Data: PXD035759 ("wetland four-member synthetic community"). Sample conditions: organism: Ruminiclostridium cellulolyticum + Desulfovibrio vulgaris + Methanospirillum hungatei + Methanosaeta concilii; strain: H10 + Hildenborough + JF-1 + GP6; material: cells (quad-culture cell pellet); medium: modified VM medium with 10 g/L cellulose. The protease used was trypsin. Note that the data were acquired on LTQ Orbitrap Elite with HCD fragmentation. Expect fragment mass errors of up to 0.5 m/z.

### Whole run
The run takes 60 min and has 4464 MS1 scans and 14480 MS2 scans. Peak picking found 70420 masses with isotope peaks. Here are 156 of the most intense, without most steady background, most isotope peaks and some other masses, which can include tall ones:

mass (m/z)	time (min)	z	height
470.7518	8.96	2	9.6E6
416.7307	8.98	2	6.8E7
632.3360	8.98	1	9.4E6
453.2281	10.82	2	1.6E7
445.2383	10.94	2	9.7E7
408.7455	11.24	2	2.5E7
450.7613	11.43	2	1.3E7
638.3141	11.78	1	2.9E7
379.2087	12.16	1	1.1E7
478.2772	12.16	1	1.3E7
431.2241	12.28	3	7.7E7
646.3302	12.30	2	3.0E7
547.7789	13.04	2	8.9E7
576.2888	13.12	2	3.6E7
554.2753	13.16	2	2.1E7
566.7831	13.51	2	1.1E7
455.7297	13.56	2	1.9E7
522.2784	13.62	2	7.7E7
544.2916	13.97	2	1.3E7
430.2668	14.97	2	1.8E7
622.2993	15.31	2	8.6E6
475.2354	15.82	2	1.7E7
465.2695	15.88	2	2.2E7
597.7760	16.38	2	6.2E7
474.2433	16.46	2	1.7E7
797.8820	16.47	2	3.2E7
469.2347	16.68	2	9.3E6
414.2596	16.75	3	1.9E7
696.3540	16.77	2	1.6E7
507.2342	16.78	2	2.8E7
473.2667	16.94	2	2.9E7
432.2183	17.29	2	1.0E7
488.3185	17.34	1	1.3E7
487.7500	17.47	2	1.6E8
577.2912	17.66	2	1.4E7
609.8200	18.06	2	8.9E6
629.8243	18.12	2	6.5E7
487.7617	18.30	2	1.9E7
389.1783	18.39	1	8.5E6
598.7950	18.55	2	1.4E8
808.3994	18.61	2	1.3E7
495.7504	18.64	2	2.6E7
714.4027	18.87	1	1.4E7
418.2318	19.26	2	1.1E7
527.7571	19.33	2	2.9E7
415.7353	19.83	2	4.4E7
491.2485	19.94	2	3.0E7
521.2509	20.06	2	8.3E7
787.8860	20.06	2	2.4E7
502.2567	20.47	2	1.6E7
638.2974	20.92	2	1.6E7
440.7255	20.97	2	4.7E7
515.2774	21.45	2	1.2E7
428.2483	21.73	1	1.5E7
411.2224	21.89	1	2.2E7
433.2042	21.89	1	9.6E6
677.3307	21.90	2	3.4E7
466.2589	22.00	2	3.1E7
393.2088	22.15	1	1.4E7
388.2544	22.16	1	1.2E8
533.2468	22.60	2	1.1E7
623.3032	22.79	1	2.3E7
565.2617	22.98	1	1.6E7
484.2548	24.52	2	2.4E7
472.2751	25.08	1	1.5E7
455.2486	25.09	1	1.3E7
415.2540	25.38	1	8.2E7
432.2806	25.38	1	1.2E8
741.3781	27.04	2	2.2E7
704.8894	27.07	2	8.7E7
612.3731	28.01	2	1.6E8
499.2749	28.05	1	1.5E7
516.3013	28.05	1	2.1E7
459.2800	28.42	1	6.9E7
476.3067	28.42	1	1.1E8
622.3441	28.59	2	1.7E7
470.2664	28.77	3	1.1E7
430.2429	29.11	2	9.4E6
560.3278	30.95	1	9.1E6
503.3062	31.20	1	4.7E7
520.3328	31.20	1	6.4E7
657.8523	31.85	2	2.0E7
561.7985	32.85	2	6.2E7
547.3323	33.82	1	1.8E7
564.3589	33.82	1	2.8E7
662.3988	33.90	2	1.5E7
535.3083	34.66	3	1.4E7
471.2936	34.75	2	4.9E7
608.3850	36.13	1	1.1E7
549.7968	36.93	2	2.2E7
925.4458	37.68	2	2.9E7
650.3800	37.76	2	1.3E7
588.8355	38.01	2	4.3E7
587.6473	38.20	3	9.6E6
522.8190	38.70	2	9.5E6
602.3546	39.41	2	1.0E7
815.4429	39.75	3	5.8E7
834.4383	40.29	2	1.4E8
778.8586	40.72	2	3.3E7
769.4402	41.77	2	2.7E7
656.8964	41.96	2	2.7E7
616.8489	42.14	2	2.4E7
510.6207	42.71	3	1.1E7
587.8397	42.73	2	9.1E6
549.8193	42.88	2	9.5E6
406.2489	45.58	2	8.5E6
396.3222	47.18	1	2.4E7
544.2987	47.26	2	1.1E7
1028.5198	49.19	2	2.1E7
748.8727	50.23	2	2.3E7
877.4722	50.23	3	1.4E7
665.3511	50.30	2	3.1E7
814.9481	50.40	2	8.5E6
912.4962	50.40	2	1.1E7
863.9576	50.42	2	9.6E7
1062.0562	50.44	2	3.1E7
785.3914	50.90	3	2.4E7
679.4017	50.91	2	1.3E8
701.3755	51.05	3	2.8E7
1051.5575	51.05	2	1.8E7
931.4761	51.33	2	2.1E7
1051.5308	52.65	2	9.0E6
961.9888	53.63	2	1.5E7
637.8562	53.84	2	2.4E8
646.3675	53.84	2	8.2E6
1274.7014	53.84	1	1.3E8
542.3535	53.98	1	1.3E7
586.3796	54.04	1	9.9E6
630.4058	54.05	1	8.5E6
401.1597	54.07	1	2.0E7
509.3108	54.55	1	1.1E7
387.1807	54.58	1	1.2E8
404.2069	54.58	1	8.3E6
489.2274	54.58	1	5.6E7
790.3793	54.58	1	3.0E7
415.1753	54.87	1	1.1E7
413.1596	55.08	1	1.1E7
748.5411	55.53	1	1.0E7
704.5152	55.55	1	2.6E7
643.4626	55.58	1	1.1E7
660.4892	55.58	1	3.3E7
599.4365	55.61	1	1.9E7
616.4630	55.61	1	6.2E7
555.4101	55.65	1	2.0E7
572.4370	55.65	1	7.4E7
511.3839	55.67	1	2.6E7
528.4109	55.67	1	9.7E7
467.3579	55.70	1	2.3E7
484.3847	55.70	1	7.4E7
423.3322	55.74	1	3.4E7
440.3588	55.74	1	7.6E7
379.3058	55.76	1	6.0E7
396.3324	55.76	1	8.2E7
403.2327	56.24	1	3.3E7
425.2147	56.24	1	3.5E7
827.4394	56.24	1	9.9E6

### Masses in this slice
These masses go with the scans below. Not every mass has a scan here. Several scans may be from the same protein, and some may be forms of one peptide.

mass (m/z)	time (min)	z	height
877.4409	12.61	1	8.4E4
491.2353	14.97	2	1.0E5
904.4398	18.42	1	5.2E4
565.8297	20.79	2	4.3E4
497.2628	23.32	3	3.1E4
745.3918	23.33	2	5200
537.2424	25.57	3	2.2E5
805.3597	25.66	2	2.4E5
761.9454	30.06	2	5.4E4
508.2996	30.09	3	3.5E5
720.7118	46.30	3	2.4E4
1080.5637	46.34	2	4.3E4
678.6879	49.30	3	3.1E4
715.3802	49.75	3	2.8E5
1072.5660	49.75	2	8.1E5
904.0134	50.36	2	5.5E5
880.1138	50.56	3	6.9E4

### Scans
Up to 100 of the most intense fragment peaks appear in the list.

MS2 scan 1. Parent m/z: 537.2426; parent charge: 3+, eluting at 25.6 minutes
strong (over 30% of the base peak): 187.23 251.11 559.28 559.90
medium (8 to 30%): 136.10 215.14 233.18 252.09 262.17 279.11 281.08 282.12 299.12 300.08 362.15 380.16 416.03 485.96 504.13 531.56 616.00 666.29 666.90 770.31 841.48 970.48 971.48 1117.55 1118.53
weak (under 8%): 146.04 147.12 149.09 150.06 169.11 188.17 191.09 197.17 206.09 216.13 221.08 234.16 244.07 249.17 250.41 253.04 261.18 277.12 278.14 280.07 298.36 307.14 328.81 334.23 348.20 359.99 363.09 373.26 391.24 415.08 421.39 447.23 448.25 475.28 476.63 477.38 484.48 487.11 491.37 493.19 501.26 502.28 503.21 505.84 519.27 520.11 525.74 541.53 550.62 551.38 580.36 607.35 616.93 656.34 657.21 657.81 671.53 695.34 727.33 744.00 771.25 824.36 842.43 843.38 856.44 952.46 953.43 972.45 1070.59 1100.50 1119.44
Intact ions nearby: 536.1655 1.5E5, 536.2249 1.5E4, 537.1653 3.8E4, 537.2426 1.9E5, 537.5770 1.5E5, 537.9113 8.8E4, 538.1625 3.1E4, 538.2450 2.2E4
Assigned peaks:
y1	147.12
y2	262.17
y3	391.24
y4	519.27
y5	656.34
y6	770.31
y7	841.48
y8	970.48
y8²⁺	485.96
y9	1117.55
y9²⁺	559.28
y10²⁺	616.00
b2	279.11
b3	380.16
b4	493.19
y4-H2O	501.26
y4-NH3	502.28
b2-H2O	261.18
b3-H2O	362.15
b4-H2O	475.28
a2	251.11
precursor-H2O³⁺	531.56
immonium Y	136.10
b3-H2O isotope	363.09
y6 isotope	771.25
y7 isotope	842.43
y8 isotope	971.48
y9 isotope	1118.53
Peptide: DYTIFEANHQEDK
Estimated confidence: 99%

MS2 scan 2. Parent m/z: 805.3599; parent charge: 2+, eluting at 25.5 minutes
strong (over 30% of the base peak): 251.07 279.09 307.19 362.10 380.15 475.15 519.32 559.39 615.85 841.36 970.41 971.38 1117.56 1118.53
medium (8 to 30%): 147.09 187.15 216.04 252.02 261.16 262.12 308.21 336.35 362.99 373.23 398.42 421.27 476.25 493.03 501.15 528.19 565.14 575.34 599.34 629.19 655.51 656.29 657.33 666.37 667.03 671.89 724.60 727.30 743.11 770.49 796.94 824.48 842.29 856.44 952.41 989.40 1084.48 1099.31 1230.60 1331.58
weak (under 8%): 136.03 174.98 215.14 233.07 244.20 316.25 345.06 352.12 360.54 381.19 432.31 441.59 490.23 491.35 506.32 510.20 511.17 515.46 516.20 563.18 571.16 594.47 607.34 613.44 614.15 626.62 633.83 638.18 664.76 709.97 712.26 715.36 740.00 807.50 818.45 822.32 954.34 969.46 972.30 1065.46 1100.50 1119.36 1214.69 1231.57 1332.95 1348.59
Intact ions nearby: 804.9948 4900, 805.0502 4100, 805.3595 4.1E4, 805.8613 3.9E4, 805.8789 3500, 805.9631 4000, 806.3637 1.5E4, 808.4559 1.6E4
Same neutral mass as scan 1, in a different charge state and at about the same time. The peaks in common include that scan's y2, y4, y5, y7, y8, y9, y9²⁺ and y10²⁺.
Assigned peaks:
y1	147.09
y2	262.12
y4	519.32
y5	656.29
y7	841.36
y7²⁺	421.27
y8	970.41
y9	1117.56
y9²⁺	559.39
y10	1230.60
y10²⁺	615.85
y11	1331.58
b2	279.09
b3	380.15
b8	954.34
b11	1348.59
y2-H2O	244.20
y3-H2O	373.23
y4-H2O	501.15
y8-H2O	952.41
b2-H2O	261.16
b3-H2O	362.10
b4-H2O	475.15
b7-H2O	822.32
a2	251.07
a3	352.12
immonium Y	136.03
b3-H2O isotope	362.99
b3 isotope	381.19
b4-H2O isotope	476.25
y7 isotope	842.29
y9 isotope	1118.53
y10 isotope	1231.57
Peptide: DYTIFEANHQEDK
Estimated confidence: 99%

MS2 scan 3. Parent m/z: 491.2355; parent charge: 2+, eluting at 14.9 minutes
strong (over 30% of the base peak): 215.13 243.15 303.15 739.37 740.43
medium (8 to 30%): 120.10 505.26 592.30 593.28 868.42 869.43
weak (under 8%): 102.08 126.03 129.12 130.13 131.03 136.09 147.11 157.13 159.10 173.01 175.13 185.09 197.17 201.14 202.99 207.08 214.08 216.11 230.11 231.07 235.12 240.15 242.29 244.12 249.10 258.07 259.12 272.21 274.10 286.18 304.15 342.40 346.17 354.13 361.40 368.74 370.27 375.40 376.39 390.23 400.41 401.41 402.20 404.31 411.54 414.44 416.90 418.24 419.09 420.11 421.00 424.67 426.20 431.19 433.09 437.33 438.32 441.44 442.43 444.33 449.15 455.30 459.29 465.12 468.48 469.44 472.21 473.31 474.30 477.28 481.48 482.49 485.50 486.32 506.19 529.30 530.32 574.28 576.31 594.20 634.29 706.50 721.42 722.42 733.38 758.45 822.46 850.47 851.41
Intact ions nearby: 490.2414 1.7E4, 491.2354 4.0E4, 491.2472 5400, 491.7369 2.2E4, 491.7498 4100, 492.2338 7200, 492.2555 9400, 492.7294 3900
Assigned peaks:
y1	175.13
y2	303.15
y3	418.24
y4	505.26
y5	592.30
y6	739.37
y7	868.42
b2	243.15
b3	390.23
b4	477.28
y6-H2O	721.42
y6-NH3	722.42
y7-H2O	850.47
b4-H2O	459.29
a2	215.13
immonium F	120.10
y4 isotope	506.19
y5 isotope	593.28
y6 isotope	740.43
y7 isotope	869.43
Peptide: IEFSSDQR
Estimated confidence: 99%

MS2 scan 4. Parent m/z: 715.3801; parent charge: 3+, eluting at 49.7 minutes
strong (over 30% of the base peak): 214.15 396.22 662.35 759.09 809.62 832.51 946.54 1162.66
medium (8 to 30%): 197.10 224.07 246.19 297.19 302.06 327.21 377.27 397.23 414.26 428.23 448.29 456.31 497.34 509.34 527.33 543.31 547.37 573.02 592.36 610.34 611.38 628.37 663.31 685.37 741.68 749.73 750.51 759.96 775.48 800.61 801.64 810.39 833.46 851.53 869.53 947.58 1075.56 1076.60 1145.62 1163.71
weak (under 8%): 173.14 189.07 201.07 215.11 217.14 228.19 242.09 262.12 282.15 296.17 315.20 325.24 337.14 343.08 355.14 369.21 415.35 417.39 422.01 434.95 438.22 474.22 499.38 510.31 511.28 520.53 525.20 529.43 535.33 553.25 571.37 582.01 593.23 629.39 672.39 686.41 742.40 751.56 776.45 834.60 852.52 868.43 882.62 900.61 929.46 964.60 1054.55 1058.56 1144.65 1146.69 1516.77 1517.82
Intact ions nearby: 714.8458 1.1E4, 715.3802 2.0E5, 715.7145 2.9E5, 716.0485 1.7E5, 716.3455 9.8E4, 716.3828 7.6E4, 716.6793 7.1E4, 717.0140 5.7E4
Assigned peaks:
y2	246.19
y3	377.27
y4	448.29
y5	547.37
y6	662.35
y7	775.48
y8	832.51
y9	946.54
y10	1075.56
y11	1162.66
y11²⁺	582.01
y15	1516.77
y15²⁺	759.09
y16²⁺	809.62
b2	214.15
b3	327.21
b4	414.26
b5	527.33
b6	628.37
b9	869.53
b11²⁺	535.33
b14²⁺	685.37
y2-H2O	228.19
y10-NH3	1058.56
y11-NH3	1145.62
y11-H2O²⁺	573.02
y16-H2O²⁺	800.61
b2-NH3	197.10
b4-H2O	396.22
b5-H2O	509.34
b6-H2O	610.34
b9-H2O	851.53
b10-H2O	964.60
a5	499.38
b4 isotope	415.35
y6 isotope	663.31
y7 isotope	776.45
y8 isotope	833.46
y9 isotope	947.58
y10 isotope	1076.60
y11-NH3 isotope	1146.69
y11 isotope	1163.71
y15 isotope	1517.82
Peptide: VNLSITPGSISENGIDVAMVK
Estimated confidence: 99%

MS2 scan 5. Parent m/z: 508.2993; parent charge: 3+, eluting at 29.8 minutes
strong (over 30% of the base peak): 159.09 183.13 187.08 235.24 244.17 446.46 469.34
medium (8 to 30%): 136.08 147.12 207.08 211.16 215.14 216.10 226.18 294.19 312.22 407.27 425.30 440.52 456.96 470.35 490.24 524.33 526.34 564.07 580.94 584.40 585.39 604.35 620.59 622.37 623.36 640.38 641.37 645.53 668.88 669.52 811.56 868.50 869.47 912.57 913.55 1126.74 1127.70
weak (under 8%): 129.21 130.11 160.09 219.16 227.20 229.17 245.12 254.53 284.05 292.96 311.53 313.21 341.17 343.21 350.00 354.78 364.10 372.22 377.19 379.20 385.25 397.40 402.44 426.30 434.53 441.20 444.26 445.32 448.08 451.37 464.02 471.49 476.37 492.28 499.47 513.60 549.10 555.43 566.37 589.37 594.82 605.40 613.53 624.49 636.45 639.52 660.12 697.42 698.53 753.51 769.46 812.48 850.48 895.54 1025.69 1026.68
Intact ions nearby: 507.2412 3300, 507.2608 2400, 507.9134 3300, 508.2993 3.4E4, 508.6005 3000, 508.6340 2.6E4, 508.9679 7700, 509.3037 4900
Assigned peaks:
y1	147.12
y2	244.17
y3	372.22
y4	469.34
y4²⁺	235.24
y5	584.40
y6	697.42
y7	811.56
y8	912.57
y8²⁺	456.96
y9	1025.69
y10	1126.74
y10²⁺	564.07
y11²⁺	620.59
y12²⁺	668.88
y12³⁺	446.46
b2	187.08
b12²⁺	640.38
y2-H2O	226.18
y4-H2O	451.37
y5-H2O	566.37
y8-NH3	895.54
a2	159.09
y5 isotope	585.39
y6 isotope	698.53
y7 isotope	812.48
y8 isotope	913.55
y9 isotope	1026.68
y10 isotope	1127.70
Peptide: SVPLTITNIDPKPK
Estimated confidence: 99%

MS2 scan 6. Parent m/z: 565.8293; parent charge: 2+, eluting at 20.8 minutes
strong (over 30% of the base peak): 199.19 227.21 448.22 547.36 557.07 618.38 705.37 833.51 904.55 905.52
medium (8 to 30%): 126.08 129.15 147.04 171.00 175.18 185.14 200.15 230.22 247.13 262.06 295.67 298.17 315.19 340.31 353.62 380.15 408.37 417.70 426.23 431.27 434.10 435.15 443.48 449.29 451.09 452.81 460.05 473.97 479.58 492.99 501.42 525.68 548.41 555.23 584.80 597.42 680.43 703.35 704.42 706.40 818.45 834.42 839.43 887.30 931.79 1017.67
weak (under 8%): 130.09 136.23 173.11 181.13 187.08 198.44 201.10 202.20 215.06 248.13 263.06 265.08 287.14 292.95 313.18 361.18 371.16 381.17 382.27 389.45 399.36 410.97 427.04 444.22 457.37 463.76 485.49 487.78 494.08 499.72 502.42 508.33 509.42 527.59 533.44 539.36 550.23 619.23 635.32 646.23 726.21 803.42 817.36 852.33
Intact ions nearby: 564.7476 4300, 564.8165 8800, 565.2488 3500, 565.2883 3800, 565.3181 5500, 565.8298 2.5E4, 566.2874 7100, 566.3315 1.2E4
Assigned peaks:
y1	175.18
y2	262.06
y3	361.18
y4	448.22
y5	547.36
y6	618.38
y7	705.37
y8	833.51
y9	904.55
y9²⁺	452.81
y10	1017.67
b2	227.21
b3	298.17
b4	426.23
y4-NH3	431.27
a2	199.19
b4-H2O or y8-H2O²⁺	408.37
precursor-H2O²⁺	557.07
y4 isotope	449.29
y5 isotope	548.41
y6 isotope	619.23
y7 isotope	706.40
y8 isotope	834.42
y9 isotope	905.52
Peptide: LLAQSAVSVSR
Estimated confidence: 99%

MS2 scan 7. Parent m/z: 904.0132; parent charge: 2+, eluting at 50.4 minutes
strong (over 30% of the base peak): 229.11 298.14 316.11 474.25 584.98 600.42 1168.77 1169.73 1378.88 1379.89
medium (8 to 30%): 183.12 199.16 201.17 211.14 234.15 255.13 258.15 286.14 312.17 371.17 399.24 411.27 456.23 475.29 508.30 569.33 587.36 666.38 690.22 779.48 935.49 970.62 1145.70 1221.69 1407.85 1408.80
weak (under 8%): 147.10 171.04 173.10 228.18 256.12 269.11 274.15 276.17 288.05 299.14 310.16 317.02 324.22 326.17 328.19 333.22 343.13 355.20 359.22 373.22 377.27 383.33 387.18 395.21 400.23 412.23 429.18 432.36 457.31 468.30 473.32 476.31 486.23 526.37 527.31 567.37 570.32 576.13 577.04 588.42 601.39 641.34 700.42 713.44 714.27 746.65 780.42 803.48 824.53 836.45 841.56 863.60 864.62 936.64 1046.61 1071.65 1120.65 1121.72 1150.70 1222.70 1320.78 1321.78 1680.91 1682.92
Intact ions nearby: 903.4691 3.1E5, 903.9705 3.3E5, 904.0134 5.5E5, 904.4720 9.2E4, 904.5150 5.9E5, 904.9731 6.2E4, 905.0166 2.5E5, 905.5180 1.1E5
Assigned peaks:
y1	147.10
y2	234.15
y3	333.22
y4	432.36
y6	600.42
y7	713.44
y8	841.56
y9	970.62
y10	1071.65
y11	1168.77
y11²⁺	584.98
y13	1378.88
y13²⁺	690.22
y14²⁺	746.65
b2	229.11
b3	316.11
b4	429.18
b5	526.37
y8-NH3	824.53
y11-H2O	1150.70
b2-H2O	211.14
b3-H2O	298.14
b4-H2O	411.27
b5-H2O	508.30
a2	201.17
a3	288.05
b4-H2O isotope	412.23
y6 isotope	601.39
y7 isotope	714.27
y11 isotope	1169.73
y13 isotope	1379.89
Peptide: DISIPIPTEQLPAVVSK
Estimated confidence: 99%

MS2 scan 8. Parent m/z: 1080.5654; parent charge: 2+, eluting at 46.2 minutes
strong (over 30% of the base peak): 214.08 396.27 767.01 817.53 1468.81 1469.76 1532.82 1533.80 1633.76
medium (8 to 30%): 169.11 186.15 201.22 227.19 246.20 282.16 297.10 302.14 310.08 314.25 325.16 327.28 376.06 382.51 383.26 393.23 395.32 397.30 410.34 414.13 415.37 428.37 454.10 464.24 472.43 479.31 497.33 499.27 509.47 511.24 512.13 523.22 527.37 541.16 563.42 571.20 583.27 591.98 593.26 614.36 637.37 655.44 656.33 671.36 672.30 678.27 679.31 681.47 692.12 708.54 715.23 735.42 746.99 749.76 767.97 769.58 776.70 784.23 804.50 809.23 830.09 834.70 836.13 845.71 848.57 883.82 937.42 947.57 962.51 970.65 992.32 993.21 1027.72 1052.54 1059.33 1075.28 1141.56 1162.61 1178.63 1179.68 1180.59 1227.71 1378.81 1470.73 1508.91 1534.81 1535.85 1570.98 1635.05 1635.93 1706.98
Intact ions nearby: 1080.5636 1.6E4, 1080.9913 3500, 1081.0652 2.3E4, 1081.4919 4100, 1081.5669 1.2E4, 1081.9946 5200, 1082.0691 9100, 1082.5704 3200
Against scan 4, the neutral mass is about 16.00 Da heavier. Shared peaks include scan 4's b2, b3, b4, b5 and y2. Moved by the same mass: that scan's y3 to 393.23, y4 to 464.24, y5 to 563.42, y6 to 678.27, y8 to 848.57.
Assigned peaks:
y2	246.20
y3	393.23
y4	464.24
y5	563.42
y6	678.27
y8	848.57
y9	962.51
y11	1178.63
y13	1378.81
y15	1532.82
y15²⁺	767.01
y16	1633.76
y16²⁺	817.53
b2	214.08
b3	327.28
b4	414.13
b5	527.37
b3-NH3	310.08
b4-H2O	396.27
b5-H2O	509.47
b7-NH3	708.54
b11-NH3	1052.54
a2	186.15
y11 isotope	1179.68
Peptide: VNLSITPGSISENGIDVAM(ox)VK
Estimated confidence: 98%

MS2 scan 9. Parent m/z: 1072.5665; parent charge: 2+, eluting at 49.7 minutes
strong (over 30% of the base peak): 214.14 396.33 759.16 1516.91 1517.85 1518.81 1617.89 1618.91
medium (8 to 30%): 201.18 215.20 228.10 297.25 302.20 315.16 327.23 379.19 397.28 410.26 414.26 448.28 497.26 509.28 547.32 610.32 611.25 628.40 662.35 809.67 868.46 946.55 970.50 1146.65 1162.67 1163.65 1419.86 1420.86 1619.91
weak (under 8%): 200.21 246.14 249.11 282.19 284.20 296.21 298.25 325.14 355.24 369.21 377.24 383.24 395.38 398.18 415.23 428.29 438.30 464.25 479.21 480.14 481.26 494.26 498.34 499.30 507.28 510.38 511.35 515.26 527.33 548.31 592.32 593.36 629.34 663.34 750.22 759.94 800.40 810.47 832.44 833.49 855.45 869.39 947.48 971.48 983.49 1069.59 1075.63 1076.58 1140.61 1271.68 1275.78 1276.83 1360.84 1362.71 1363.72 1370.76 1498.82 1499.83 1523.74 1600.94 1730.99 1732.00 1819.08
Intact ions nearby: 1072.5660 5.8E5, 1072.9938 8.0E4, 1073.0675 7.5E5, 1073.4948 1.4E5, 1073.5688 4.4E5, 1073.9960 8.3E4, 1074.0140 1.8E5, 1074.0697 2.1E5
The same neutral mass as scan 4, in a different charge state and at about the same time. Recurring here: scan 4's y6, y8, y9, y10, y11, y15, y15²⁺ and y16²⁺.
Assigned peaks:
y2	246.14
y3	377.24
y4	448.28
y5	547.32
y6	662.35
y8	832.44
y9	946.55
y10	1075.63
y11	1162.67
y12	1275.78
y13	1362.71
y14	1419.86
y15	1516.91
y15²⁺	759.16
y16	1617.89
y16²⁺	809.67
y17	1730.99
b2	214.14
b3	327.23
b4	414.26
b5	527.33
b6	628.40
b11	1069.59
y2-H2O	228.10
y15-H2O	1498.82
y15-NH3	1499.83
b4-H2O	396.33
b5-H2O	509.28
b6-H2O	610.32
a5	499.30
b4 isotope	415.23
y5 isotope	548.31
b6 isotope	629.34
y6 isotope	663.34
y8 isotope	833.49
y9 isotope	947.48
y10 isotope	1076.58
y11 isotope	1163.65
y12 isotope	1276.83
y13 isotope	1363.72
y14 isotope	1420.86
y15 isotope	1517.85
y16 isotope	1618.91
y17 isotope	1732.00
Peptide: VNLSITPGSISENGIDVAMVK
Estimated confidence: 99%

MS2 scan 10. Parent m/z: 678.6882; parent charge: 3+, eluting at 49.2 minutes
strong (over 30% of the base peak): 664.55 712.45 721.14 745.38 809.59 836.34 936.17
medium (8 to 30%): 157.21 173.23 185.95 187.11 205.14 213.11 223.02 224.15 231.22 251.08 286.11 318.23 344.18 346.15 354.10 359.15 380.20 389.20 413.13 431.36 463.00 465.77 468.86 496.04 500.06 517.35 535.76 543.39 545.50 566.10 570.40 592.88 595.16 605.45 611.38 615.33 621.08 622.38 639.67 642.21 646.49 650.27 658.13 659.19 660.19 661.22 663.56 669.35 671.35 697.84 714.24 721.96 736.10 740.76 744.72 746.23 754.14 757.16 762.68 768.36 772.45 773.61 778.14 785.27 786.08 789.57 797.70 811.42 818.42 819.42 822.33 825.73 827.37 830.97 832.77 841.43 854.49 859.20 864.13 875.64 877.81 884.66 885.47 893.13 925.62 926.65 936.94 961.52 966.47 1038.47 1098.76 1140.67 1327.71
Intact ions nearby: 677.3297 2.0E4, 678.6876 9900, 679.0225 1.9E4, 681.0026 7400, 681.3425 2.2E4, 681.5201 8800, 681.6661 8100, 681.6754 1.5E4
Assigned peaks:
y3	359.15
y5	611.38
y6	712.45
y7	811.42
y8	925.62
y10²⁺	570.40
y11²⁺	621.08
y12	1327.71
y12²⁺	664.55
y13²⁺	721.14
y15²⁺	836.34
y17²⁺	936.17
b2	251.08
y1-H2O	157.21
Peptide: YSITELSTTLNVTDHALR
Estimated confidence: 99%

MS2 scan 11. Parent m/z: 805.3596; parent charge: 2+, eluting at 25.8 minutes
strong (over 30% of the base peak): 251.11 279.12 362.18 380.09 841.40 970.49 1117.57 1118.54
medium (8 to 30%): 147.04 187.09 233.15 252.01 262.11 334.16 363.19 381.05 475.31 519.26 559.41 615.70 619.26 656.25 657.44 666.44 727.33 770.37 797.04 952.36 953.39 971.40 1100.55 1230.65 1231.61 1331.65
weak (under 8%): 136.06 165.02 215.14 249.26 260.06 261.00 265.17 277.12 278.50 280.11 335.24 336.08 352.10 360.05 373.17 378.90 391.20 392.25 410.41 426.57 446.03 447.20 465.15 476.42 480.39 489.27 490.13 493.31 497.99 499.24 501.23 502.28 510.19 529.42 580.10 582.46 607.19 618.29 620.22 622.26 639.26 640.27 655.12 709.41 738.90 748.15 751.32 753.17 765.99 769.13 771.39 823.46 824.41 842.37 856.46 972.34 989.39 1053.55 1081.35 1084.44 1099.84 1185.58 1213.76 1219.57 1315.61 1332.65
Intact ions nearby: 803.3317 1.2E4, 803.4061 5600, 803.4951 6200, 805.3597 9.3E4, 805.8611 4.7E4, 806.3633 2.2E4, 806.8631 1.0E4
The same precursor as scan 2 and at about the same time. Shared peaks include scan 2's y5, y7, y8, y9, y9²⁺, y10, y10²⁺ and y11.
Assigned peaks:
y1	147.04
y2	262.11
y3	391.20
y4	519.26
y5	656.25
y6	770.37
y7	841.40
y8	970.49
y9	1117.57
y9²⁺	559.41
y10	1230.65
y10²⁺	615.70
y11	1331.65
y11²⁺	666.44
b2	279.12
b3	380.09
b4	493.31
b5	640.27
b10	1219.57
y3-H2O	373.17
y4-H2O	501.23
y4-NH3	502.28
y5-NH3	639.26
y7-NH3	824.41
y8-H2O	952.36
y9-NH3	1100.55
b3-H2O	362.18
b4-H2O	475.31
b5-H2O	622.26
b6-H2O	751.32
a2	251.11
a3	352.10
immonium Y	136.06
b3-H2O isotope	363.19
b3 isotope	381.05
b4-H2O isotope	476.42
y6 isotope	771.39
y7 isotope	842.37
y8 isotope	971.40
y9 isotope	1118.54
y10 isotope	1231.61
y11 isotope	1332.65
Peptide: DYTIFEANHQEDK
Estimated confidence: 99%

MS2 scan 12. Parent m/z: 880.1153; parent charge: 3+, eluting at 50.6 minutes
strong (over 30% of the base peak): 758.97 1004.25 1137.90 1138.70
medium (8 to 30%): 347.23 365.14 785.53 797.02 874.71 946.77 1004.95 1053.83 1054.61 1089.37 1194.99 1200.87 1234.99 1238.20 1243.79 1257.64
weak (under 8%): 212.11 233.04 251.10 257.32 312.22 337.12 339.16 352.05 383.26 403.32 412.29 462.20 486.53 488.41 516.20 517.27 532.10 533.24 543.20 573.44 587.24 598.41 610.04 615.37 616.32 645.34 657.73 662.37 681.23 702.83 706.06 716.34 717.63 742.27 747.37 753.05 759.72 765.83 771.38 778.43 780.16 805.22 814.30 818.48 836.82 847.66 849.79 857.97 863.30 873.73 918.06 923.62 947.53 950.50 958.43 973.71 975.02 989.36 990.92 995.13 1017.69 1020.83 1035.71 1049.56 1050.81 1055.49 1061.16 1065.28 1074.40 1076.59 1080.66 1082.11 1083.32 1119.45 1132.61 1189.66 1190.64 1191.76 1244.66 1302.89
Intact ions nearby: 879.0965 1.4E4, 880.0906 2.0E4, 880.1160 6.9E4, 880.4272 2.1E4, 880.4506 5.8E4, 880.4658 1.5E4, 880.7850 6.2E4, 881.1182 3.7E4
Assigned peaks:
y3	403.32
y5	645.34
y9	1076.59
y10	1189.66
y16²⁺	946.77
y17²⁺	1004.25
y19²⁺	1089.37
y20²⁺	1137.90
y20³⁺	758.97
y21²⁺	1194.99
y21³⁺	797.02
b2	251.10
b3	365.14
b4	462.20
b5	533.24
b7	747.37
b3-H2O	347.23
a3	337.12
y18²⁺ or b19²⁺	1053.83
Peptide: YSNPAVDGYLQQILTQSDIEKQK
Estimated confidence: 99%

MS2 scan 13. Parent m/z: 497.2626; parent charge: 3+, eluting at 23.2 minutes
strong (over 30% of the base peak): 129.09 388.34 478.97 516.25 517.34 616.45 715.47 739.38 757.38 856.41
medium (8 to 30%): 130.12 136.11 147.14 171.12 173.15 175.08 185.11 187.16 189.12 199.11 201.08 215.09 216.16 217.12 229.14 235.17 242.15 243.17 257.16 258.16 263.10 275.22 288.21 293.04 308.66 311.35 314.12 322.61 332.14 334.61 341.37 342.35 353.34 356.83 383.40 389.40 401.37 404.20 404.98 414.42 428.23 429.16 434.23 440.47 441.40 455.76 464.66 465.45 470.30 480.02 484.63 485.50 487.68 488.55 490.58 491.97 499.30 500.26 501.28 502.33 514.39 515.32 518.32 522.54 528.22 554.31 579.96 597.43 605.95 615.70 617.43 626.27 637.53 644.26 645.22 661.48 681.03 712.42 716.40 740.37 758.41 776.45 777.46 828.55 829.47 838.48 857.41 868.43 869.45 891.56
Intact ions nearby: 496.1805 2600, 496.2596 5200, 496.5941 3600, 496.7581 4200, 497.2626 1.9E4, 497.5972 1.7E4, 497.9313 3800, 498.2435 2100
Assigned peaks:
y1	147.14
y2	275.22
y4	517.34
y5	616.45
y6	715.47
y7	828.55
y8²⁺	478.97
y9²⁺	522.54
y10²⁺	579.96
y11²⁺	637.53
y12²⁺	681.03
b2	217.12
b3	332.14
y1-H2O	129.09
y2-H2O	257.16
y2-NH3	258.16
y4-H2O	499.30
b2-H2O	199.11
b3-H2O	314.12
b5-H2O	516.25
b7-H2O	757.38
b8-H2O	856.41
a2	189.12
y3 or b7²⁺	388.34
y4 isotope	518.32
y5 isotope	617.43
y6 isotope	716.40
b7-H2O isotope	758.41
y7 isotope	829.47
b8-H2O isotope	857.41
Peptide: ESDDSKLVVEIQK
Estimated confidence: 99%

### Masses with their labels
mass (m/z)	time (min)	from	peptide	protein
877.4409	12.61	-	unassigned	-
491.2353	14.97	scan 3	IEFSSDQR	Type I restriction enzyme endonuclease subunit (B8I7G6)
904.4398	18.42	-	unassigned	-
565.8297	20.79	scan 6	LLAQSAVSVSR	Type I restriction enzyme endonuclease subunit (B8I7G6)
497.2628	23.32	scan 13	ESDDSKLVVEIQK	Uncharacterized protein (B8I1F2)
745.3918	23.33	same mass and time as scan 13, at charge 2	ESDDSKLVVEIQK	Uncharacterized protein (B8I1F2)
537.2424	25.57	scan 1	DYTIFEANHQEDK	Uncharacterized protein (B8I1F2)
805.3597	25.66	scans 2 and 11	DYTIFEANHQEDK	Uncharacterized protein (B8I1F2)
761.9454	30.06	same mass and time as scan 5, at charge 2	SVPLTITNIDPKPK	Na-Ca exchanger/integrin-beta4 (B8I652)
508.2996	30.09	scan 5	SVPLTITNIDPKPK	Na-Ca exchanger/integrin-beta4 (B8I652)
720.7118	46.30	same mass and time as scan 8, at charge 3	VNLSITPGSISENGIDVAM(ox)VK	Na-Ca exchanger/integrin-beta4 (B8I652)
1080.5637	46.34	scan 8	VNLSITPGSISENGIDVAM(ox)VK	Na-Ca exchanger/integrin-beta4 (B8I652)
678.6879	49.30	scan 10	YSITELSTTLNVTDHALR	Transcriptional regulator, MerR family (B8I749)
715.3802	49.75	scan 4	VNLSITPGSISENGIDVAMVK	Na-Ca exchanger/integrin-beta4 (B8I652)
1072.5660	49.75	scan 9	VNLSITPGSISENGIDVAMVK	Na-Ca exchanger/integrin-beta4 (B8I652)
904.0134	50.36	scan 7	DISIPIPTEQLPAVVSK	Transcriptional regulator, MerR family (B8I749)
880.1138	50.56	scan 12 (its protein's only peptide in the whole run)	YSNPAVDGYLQQILTQSDIEKQK	Extracellular solute-binding protein family 5 (B8I765) (rests on one peptide)

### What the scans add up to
- Scans 1, 2, 11 and 13: 2 peptides of Uncharacterized protein (Ccel_1396, B8I1F2). These scans cover residues 32-44 and 91-103 of its 300 residues.
- Scans 3 and 6: 2 peptides of Type I restriction enzyme endonuclease subunit (Ccel_2726, B8I7G6). These scans cover residues 305-315 and 868-875 of its 1041 residues.
- Scans 4, 5, 8 and 9: 2 peptides of Na-Ca exchanger/integrin-beta4 (Ccel_2489, B8I652). These scans cover residues 437-457 and 536-549 of its 1661 residues.
- Scans 7 and 10: 2 peptides of Transcriptional regulator, MerR family (Ccel_0592, B8I749). These scans cover residues 8-25 and 83-99 of its 196 residues.